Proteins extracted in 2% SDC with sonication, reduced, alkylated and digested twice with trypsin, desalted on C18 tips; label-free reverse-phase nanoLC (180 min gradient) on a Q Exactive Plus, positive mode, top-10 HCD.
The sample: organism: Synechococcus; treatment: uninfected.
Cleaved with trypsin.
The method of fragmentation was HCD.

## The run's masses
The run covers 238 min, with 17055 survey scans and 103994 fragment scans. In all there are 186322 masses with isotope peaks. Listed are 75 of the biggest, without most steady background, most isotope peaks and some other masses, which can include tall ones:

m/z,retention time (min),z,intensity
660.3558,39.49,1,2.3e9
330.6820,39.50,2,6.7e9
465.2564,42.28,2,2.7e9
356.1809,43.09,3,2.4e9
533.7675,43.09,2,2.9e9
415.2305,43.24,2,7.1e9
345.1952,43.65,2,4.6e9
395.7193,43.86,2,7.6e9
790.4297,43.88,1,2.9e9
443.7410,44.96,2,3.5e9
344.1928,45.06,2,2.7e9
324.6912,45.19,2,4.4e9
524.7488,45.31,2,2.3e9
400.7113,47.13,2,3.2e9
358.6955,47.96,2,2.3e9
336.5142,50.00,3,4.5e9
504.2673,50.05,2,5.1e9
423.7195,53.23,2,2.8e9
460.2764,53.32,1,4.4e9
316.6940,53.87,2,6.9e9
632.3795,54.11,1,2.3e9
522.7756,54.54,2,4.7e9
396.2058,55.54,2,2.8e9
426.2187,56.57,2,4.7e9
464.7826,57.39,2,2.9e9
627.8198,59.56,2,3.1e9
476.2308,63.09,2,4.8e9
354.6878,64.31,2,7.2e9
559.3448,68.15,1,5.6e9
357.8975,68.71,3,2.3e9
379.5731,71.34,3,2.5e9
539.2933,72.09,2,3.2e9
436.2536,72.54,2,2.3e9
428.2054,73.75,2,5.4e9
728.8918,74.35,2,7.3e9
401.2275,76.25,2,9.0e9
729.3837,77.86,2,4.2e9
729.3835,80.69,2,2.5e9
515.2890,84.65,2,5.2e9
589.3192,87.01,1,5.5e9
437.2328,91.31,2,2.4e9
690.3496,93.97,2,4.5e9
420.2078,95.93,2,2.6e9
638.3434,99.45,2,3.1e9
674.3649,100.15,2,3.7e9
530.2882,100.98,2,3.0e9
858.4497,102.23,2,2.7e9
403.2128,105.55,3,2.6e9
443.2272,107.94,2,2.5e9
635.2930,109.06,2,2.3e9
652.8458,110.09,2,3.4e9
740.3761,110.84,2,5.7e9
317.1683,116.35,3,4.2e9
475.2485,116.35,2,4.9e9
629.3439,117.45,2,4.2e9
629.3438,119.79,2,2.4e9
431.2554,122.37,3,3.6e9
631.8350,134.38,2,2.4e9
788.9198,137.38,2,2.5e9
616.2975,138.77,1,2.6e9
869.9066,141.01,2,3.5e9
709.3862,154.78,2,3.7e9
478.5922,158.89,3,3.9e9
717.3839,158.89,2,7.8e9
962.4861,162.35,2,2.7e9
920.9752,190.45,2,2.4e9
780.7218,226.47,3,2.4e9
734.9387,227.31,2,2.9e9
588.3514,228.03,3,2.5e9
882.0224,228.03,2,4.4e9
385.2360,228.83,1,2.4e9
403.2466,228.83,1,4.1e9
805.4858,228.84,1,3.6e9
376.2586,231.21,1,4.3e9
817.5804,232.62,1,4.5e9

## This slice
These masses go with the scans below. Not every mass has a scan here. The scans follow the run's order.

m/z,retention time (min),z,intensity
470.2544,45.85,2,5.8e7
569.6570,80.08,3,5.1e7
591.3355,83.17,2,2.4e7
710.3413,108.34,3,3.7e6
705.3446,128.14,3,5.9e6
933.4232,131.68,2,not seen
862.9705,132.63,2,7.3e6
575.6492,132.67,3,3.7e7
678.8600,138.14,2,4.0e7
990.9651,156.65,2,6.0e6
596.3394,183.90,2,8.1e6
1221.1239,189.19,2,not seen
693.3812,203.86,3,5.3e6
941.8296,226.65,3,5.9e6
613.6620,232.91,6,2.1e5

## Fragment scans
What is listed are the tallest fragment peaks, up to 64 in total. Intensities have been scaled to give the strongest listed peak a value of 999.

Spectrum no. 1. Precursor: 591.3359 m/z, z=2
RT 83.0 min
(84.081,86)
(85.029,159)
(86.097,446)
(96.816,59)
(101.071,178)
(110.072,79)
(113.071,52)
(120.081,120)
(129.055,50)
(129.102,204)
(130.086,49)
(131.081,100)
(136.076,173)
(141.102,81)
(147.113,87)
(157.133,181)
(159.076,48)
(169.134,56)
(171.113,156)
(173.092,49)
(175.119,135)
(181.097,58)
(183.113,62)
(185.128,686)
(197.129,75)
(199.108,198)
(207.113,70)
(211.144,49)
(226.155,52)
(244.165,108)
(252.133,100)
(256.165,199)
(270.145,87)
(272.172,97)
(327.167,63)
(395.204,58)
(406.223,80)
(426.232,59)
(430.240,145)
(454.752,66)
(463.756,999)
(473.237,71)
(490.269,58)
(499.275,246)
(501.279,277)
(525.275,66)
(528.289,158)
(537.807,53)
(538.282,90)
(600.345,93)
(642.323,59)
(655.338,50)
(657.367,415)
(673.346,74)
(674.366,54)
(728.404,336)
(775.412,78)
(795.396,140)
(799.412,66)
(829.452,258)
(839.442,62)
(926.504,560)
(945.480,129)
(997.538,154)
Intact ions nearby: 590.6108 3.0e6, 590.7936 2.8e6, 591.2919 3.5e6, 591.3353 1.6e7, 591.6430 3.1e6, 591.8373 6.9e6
Ion assignments: y1 (175.119), y2 (272.172), y4 (430.240), y5 (501.279), y6 (600.345), y7 (657.367), y8 (728.404), y9 (829.452), y10 (926.504), y10^2 (463.756), y11 (997.538), y11^2 (499.275), b2 (185.128), b3 (256.165), y9-H2O^2 (406.223), y10-H2O^2 (454.752), y11-H2O^2 (490.269), a2 (157.133), GT-CO internal (131.081), GT internal (159.076), VA internal (171.113), TA internal (173.092), PT-H2O internal (181.097), PT internal (199.108), APT-H2O internal (252.133), APT internal (270.145), PTAG internal (327.167), PTAGV internal (426.232), imm L/I (86.097)
Assignment: LAAPTAGVAGTPR (confident, 99%)

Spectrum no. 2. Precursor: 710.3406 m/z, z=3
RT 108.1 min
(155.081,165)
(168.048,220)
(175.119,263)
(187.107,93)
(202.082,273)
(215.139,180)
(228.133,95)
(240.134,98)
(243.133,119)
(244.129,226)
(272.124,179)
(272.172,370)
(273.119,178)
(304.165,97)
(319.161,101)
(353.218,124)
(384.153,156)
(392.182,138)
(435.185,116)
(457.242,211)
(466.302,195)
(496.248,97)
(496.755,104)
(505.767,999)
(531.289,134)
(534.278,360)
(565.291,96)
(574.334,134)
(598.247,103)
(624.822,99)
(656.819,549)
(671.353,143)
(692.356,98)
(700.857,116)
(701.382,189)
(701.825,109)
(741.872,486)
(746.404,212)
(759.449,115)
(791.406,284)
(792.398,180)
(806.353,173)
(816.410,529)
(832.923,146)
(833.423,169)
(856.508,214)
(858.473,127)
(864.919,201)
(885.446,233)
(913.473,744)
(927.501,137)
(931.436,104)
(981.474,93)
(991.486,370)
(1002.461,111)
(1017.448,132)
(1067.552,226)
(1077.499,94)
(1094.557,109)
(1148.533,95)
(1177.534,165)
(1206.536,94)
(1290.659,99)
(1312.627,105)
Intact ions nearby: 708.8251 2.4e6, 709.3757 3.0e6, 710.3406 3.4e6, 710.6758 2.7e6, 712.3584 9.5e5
Ion assignments: y1 (175.119), y9 (991.486), y9^2 (496.248), y12 (1312.627), y12^2 (656.819), y14^2 (741.872), y15^2 (791.406), y16^2 (864.919), b2 (202.082), b3 (273.119), y12-CH4SO^2 (624.822), y16-CH4SO^2 (832.923), b4-NH3 (384.153), y16-CH4SO^2 M+1 (833.423)
Assignment: SNAQM[Oxidation]VGLPSHPELAM[Oxidation]GTTR (probable, 90%)

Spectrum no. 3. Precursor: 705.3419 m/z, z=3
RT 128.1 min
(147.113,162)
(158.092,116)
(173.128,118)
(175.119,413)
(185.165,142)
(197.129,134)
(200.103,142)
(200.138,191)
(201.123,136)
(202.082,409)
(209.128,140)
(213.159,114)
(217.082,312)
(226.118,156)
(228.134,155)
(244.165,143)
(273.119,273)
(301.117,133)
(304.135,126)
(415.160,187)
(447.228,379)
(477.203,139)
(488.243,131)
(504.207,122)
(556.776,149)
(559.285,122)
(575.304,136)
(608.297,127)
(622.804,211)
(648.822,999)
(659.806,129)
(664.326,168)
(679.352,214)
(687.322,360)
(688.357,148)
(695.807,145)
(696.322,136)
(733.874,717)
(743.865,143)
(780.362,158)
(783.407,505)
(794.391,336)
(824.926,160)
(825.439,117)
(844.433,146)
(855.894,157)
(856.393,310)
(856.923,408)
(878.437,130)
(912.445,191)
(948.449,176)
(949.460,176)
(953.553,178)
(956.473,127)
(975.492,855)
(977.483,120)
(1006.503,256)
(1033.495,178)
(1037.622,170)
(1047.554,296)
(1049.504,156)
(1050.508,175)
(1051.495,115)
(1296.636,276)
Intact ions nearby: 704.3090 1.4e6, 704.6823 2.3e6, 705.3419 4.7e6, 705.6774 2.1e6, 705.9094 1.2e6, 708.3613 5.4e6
Ion assignments: y1 (175.119), y8 (878.437), y9 (975.492), y10^2 (556.776), y12 (1296.636), y12^2 (648.822), y14^2 (733.874), y15^2 (783.407), y16^2 (856.923), y18^2 (956.473), b2 (202.082), b3 (273.119), y1-NH3 (158.092), y16-CH4SO^2 (824.926), y17-NH3^2 (912.445), M[Oxidation]VG internal (304.135)
Assignment: SNAQM[Oxidation]VGLPSHPELAMGTTR at M+1 (confident, 99%)

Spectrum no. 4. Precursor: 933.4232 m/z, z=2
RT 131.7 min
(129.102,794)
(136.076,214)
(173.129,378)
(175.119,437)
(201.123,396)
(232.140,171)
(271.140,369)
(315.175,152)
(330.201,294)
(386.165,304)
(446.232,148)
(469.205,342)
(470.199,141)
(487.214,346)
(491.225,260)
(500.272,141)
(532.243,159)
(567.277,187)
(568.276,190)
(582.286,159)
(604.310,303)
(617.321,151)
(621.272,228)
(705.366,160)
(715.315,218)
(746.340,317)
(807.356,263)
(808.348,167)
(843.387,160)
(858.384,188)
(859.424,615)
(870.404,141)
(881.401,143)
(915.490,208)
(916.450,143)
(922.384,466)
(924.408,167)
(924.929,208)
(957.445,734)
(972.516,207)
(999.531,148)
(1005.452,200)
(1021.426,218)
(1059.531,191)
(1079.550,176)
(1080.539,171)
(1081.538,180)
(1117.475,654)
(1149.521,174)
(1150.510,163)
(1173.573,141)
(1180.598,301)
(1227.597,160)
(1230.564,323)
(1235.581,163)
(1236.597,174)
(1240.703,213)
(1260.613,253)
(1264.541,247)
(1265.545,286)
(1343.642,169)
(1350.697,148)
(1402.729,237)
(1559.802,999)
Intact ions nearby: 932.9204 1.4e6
Ion assignments: none
Assignment: unidentified

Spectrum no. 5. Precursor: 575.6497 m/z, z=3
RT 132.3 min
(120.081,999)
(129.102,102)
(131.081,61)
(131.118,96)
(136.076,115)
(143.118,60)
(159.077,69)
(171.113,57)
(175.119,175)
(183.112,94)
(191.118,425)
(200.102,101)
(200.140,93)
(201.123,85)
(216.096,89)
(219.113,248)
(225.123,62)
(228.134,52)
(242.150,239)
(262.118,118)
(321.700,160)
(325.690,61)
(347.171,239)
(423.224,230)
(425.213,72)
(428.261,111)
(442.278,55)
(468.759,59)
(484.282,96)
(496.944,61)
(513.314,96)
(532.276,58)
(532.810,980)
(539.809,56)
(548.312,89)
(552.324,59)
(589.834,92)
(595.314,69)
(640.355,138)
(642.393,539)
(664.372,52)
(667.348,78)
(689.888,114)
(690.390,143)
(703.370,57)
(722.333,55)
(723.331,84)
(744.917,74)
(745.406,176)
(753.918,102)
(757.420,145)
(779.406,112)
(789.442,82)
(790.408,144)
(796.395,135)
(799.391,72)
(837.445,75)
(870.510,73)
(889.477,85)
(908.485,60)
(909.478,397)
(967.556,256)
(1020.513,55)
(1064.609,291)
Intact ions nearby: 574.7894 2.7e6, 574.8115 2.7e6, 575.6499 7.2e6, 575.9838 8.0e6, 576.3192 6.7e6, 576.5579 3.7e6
Ion assignments: y5 (642.393), y5^2 (321.700), y6 (757.420), y7 (870.510), y8 (967.556), y8^2 (484.282), y9 (1064.609), y9^2 (532.810), y10^2 (589.834), y11^2 (640.355), y12^2 (689.888), y13^2 (753.918), y14^2 (789.442), b2 (219.113), b3 (347.171), y1-H2O (129.102), y13-H2O^2 (744.917), y13-NH3^2 (745.406), a2 (191.118), VT-H2O internal (183.112), AQ internal (200.102), QV-CO internal (200.140), VT internal (201.123), TN internal (216.096), QV internal (228.134), PPID internal (423.224), imm F (120.081), y12^2 M+1 (690.390)
Assignment: FAQVTNPPIDPLREK (confident, 99%)

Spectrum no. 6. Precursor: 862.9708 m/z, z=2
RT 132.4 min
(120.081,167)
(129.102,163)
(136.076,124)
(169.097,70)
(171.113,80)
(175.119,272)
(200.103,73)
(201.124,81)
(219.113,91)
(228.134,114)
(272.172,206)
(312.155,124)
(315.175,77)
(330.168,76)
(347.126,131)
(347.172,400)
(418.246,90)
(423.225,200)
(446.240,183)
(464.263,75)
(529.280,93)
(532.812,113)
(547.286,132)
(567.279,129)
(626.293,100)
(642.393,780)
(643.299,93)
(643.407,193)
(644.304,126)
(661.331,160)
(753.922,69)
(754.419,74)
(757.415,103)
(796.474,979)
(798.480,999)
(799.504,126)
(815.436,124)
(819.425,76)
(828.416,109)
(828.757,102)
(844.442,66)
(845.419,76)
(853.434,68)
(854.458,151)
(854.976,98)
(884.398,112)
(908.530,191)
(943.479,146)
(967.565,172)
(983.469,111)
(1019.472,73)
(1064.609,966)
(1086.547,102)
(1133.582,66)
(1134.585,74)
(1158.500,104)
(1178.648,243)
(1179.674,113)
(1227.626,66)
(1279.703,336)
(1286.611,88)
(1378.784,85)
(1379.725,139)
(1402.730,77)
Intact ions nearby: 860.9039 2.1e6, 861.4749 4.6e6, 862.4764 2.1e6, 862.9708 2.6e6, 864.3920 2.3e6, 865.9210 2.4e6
Same neutral mass as scan 5, at another charge and at about the same time. Recurring here: that scan's b2, b3, y5, y6, y8, y9, y9^2 and y13^2.
Ion assignments: y5 (642.393), y6 (757.415), y8 (967.565), y9 (1064.609), y9^2 (532.812), y10 (1178.648), y11 (1279.703), y12 (1378.784), y13^2 (753.922), b2 (219.113), b3 (347.172), b4 (446.240), b5 (547.286), b6 (661.331), y1-H2O (129.102), b5-H2O (529.280), b6-NH3 (644.304), a4 (418.246), precursor-NH3^2 (854.458), PPID internal (423.225), imm F (120.081), y13^2 M+1 (754.419)
Assignment: FAQVTNPPIDPLREK (confident, 99%)

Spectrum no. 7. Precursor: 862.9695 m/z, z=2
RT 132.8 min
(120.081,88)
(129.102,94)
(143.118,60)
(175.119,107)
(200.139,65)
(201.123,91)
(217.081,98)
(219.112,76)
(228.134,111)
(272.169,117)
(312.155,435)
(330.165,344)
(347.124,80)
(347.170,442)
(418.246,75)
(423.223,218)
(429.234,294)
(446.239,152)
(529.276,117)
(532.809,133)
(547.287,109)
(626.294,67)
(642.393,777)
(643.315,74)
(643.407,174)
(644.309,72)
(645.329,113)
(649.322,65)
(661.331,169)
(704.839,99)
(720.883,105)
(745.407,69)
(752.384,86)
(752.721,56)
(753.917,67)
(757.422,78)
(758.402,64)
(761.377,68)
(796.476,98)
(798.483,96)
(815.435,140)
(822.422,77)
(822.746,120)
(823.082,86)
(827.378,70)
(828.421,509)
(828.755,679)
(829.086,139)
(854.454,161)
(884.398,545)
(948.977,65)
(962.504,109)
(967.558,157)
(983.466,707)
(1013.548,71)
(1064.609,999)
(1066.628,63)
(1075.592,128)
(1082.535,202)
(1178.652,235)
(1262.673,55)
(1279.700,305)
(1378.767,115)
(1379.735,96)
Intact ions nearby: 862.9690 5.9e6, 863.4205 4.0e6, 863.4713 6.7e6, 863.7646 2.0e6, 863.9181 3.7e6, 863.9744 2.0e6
The same precursor as scan 6 and at about the same time. The peaks in common include scan 6's y6, y8, y9, y9^2, y10, y11, y12 and y13^2.
Ion assignments: y5 (642.393), y6 (757.422), y8 (967.558), y9 (1064.609), y9^2 (532.809), y10 (1178.652), y11 (1279.700), y12 (1378.767), y13^2 (753.917), b2 (219.112), b3 (347.170), b4 (446.239), b5 (547.287), b6 (661.331), y1-H2O (129.102), y11-NH3 (1262.673), y13-NH3^2 (745.407), b5-H2O (529.276), b6-H2O (643.315), b6-NH3 (644.309), a4 (418.246), precursor-NH3^2 (854.454), PPID internal (423.223), imm F (120.081)
Assignment: FAQVTNPPIDPLREK (confident, 99%)

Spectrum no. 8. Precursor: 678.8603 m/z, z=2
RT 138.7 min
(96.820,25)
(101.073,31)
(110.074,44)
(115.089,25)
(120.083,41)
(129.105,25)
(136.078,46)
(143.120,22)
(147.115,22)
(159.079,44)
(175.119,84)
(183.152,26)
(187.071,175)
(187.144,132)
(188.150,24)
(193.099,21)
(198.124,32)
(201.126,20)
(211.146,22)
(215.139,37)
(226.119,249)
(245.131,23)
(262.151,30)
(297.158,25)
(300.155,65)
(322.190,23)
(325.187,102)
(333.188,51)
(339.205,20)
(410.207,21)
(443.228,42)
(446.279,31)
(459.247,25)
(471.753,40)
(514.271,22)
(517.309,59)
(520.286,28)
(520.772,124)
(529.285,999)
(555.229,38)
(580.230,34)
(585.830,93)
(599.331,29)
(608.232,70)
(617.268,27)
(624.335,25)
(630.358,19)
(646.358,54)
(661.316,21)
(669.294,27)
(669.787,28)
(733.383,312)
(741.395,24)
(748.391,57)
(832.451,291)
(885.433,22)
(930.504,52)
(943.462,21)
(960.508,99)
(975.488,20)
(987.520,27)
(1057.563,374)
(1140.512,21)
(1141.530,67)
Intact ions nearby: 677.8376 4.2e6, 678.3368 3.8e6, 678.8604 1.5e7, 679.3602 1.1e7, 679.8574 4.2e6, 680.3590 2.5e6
Ion assignments: y1 (175.119), y2 (262.151), y3 (333.188), y5 (517.309), y6 (646.358), y7 (733.383), y8 (832.451), y9 (960.508), y10 (1057.563), y10^2 (529.285), y11^2 (585.830), b2 (187.071), b3 (300.155), b6 (624.335), y9-H2O^2 (471.753), y10-NH3^2 (520.772), a2 (159.079), PQ-CO internal (198.124), LP internal (211.146), PQ internal (226.119), PQV internal (325.187), LPQ internal (339.205)
Assignment: GELPQVSEALASR (confident, 99%)

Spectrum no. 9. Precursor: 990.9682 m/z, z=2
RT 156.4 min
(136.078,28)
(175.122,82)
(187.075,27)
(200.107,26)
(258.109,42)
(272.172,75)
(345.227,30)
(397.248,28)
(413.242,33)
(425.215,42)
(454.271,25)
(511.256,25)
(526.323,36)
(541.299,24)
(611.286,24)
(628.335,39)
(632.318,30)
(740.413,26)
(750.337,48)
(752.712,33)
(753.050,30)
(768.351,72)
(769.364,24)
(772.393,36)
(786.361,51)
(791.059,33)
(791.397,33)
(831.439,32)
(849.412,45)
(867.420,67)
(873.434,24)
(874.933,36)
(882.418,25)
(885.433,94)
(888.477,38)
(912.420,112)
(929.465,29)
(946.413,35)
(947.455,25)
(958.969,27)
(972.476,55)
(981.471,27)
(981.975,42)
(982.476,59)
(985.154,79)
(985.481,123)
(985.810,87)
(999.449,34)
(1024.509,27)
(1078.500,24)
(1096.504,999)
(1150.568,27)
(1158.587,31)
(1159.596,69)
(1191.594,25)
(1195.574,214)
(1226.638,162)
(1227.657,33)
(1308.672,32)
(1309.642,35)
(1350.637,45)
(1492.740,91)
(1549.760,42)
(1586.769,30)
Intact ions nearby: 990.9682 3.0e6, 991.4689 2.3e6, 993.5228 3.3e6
Ion assignments: y1 (175.122), y3 (425.215), y5 (611.286), y8 (912.420), y9 (999.449), y10 (1096.504), y11 (1195.574), y12 (1308.672), y14 (1492.740), y15 (1549.760), b2 (187.075), b3 (258.109), b9 (786.361), b10 (885.433), b11 (982.476), y10-H2O (1078.500), b9-H2O (768.351), b10-H2O (867.420), precursor-H2O^2 (981.975), imm Y (136.078)
Assignment: DAASSGPSLVPSPGFADYSR (confident, 99%)

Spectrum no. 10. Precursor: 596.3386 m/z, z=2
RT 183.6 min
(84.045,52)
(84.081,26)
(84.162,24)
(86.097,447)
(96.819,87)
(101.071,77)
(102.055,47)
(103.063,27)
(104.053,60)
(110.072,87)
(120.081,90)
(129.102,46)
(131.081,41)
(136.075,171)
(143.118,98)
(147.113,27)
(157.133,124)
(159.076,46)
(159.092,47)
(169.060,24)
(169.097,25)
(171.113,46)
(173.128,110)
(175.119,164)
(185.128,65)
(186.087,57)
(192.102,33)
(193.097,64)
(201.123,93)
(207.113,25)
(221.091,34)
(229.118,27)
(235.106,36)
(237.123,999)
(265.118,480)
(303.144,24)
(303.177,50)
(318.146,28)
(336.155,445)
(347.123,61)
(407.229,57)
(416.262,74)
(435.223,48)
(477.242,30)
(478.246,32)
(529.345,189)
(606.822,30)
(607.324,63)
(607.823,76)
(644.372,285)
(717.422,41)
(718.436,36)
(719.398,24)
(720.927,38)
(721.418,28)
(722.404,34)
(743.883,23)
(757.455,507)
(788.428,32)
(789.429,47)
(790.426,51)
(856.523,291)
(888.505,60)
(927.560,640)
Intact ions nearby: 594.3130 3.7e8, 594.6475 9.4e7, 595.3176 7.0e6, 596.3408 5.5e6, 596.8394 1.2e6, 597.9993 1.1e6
Ion assignments: y1 (175.119), y2 (303.177), y3 (416.262), y4 (529.345), y5 (644.372), y6 (757.455), y7 (856.523), y8 (927.560), b2 (265.118), b3 (336.155), b4 (435.223), b3-H2O (318.146), a2 (237.123), a4 (407.229), AV-CO internal (143.118), AV internal (171.113), LD-CO internal (201.123), YA-CO internal (207.113), LD internal (229.118), YA internal (235.106), imm Q-NH3 (84.045), imm L/I (86.097), imm Q (101.071), imm Y (136.075)
Assignment: TYAVLDILQR (confident, 99%)

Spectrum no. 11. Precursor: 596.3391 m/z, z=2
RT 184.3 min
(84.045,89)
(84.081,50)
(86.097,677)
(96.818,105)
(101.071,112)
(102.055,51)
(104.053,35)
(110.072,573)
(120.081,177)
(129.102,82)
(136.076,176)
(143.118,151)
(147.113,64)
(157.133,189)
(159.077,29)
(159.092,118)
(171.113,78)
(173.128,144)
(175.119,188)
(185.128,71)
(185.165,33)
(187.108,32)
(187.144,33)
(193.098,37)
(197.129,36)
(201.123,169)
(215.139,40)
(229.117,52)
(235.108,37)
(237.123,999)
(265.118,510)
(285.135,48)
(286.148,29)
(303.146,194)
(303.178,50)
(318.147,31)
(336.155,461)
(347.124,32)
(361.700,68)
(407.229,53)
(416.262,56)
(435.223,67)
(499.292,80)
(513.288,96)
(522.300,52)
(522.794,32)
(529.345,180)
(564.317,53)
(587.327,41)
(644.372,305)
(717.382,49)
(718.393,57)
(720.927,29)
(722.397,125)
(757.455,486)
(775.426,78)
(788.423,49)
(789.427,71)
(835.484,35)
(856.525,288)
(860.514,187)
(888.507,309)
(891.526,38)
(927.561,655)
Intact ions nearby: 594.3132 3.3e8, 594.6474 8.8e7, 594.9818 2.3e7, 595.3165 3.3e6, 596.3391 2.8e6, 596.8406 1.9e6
The same precursor as scan 10. The peaks in common include that scan's y1, y2, y3, y4, y5, y6, y7 and y8.
Ion assignments: y1 (175.119), y2 (303.178), y3 (416.262), y4 (529.345), y5 (644.372), y6 (757.455), y7 (856.525), y8 (927.561), b2 (265.118), b3 (336.155), b4 (435.223), y2-NH3 (286.148), b3-H2O (318.147), a2 (237.123), a4 (407.229), AV-CO internal (143.118), AV internal (171.113), LD-CO internal (201.123), LD internal (229.117), YA internal (235.108), imm Q-NH3 (84.045), imm L/I (86.097), imm Q (101.071), imm Y (136.076)
Assignment: TYAVLDILQR (confident, 99%)

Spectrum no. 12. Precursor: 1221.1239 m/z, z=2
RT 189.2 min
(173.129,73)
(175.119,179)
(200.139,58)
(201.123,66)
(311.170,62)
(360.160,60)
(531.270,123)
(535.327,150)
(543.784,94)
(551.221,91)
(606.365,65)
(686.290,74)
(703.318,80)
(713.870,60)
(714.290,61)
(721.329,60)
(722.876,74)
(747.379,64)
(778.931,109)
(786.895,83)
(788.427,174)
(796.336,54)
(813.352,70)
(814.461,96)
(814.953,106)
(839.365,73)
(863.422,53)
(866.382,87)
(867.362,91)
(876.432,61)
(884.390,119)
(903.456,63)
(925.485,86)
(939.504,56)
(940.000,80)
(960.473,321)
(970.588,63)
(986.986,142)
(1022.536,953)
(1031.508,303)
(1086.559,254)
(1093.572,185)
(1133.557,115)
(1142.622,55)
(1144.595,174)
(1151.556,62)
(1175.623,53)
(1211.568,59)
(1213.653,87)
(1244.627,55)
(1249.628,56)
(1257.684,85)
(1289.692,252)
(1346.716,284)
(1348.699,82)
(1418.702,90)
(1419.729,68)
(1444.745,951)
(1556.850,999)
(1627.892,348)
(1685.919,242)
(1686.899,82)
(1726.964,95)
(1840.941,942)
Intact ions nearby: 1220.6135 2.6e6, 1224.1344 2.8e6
Ion assignments: y1 (175.119), y5 (531.270), y9 (925.485), y10 (1022.536), y11 (1093.572), y13 (1289.692), y14 (1346.716), y16 (1556.850), y16^2 (778.931), y17 (1627.892), y18 (1726.964), b4 (551.221), b5 (714.290), b6 (813.352), b7 (884.390), b10 (1151.556), b13 (1418.702), y12-NH3 (1175.623), y21-H2O^2 (1086.559), b6-NH3 (796.336), b7-H2O (866.382), b7-NH3 (867.362), a5 (686.290), TV-CO internal (173.129), TV internal (201.123), PLGPVA internal (535.327)
Assignment: YSWNYVAPLGPVAPPPTVGNANR at M+1 (confident, 99%)

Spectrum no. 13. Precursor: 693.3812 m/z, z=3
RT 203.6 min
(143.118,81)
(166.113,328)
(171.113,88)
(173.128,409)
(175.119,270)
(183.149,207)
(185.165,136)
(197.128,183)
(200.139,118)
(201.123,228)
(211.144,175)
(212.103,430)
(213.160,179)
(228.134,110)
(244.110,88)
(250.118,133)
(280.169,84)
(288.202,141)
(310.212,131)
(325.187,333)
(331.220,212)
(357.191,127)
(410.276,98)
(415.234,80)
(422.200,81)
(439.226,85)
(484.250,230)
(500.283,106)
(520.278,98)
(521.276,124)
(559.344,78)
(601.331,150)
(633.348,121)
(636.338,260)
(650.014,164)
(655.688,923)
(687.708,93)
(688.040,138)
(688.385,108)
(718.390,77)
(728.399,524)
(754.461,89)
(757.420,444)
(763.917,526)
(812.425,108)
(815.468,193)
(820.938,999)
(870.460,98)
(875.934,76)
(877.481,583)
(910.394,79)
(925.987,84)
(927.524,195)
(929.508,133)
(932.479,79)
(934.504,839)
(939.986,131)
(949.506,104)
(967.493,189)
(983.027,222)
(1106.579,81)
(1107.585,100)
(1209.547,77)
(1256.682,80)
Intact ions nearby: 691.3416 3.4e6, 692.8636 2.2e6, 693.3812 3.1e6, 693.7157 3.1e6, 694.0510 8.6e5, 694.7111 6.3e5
Ion assignments: y1 (175.119), y2 (331.220), y2^2 (166.113), y4^2 (280.169), y11^2 (636.338), y13^2 (728.399), y14^2 (763.917), y15^2 (820.938), y16^2 (877.481), y17^2 (934.504), y18^2 (983.027), y18^3 (655.688), b2 (211.144), b3 (325.187), y15-NH3^2 (812.425), y17-NH3^2 (925.987), a2 (183.149), precursor-NH3^3 (687.708), LG-CO internal (143.118), LG internal (171.113), NL-CO internal (200.139), PN internal (212.103), NL internal (228.134), PNLN internal (439.226), precursor-NH3^3 M+1 (688.040)
Assignment: LPNLNAALGVAQLEDLDRR (confident, 99%)

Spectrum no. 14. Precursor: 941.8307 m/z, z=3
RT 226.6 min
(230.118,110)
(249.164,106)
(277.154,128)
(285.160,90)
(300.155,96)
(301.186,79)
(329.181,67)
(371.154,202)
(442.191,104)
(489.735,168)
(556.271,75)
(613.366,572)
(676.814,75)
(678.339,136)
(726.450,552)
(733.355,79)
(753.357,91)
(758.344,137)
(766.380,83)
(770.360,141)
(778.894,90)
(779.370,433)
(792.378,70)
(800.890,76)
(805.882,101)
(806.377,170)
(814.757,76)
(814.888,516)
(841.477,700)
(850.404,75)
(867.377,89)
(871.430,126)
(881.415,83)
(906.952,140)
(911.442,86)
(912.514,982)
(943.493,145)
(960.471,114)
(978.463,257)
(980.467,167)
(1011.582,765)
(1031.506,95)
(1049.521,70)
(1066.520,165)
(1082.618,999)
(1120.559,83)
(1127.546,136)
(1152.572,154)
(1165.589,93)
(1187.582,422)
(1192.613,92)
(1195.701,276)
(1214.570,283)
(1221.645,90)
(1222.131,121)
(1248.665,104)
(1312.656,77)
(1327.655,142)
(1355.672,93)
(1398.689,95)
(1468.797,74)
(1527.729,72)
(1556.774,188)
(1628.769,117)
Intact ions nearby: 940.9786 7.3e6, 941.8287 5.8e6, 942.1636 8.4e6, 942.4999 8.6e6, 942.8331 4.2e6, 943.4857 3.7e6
Ion assignments: y5 (613.366), y6 (726.450), y7 (841.477), y8 (912.514), y9 (1011.582), y10 (1082.618), y11 (1195.701), y14 (1468.797), b2 (277.154), b10 (1187.582), b12 (1355.672), b12^2 (678.339), b14^2 (779.370), b15 (1628.769), b15^2 (814.888), b16^2 (871.430), b17^2 (906.952), b20^2 (1049.521), b14-H2O^2 (770.360), b15-H2O^2 (805.882), b15-NH3^2 (806.377), DAI internal (300.155), PASD internal (371.154), PASDA internal (442.191)
Assignment: YLLGNLHDFNPASDAIAVADLPLLDR (probable, 90%)

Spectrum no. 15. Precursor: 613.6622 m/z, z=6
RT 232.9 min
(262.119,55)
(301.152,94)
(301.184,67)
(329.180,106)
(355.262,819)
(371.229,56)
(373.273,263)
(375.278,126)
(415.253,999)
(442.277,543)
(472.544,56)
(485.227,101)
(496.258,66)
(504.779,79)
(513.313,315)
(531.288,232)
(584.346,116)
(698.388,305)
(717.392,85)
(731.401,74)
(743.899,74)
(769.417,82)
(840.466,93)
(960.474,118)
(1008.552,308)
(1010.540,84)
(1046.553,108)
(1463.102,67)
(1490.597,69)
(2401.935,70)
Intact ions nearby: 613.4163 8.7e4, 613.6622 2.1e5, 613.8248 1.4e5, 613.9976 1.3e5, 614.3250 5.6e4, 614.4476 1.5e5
Ion assignments: none
Assignment: no reliable match

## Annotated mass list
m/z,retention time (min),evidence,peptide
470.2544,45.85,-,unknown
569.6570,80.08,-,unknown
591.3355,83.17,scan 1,LAAPTAGVAGTPR
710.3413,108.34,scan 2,SNAQM[Oxidation]VGLPSHPELAM[Oxidation]GTTR
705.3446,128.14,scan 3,SNAQM[Oxidation]VGLPSHPELAMGTTR at M+1
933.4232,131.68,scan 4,unknown
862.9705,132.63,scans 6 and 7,FAQVTNPPIDPLREK
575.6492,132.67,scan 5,FAQVTNPPIDPLREK
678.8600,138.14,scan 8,GELPQVSEALASR
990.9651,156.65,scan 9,DAASSGPSLVPSPGFADYSR
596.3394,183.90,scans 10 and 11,TYAVLDILQR
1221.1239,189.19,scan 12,YSWNYVAPLGPVAPPPTVGNANR at M+1
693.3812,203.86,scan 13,LPNLNAALGVAQLEDLDRR
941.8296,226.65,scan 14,YLLGNLHDFNPASDAIAVADLPLLDR
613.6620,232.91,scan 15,unknown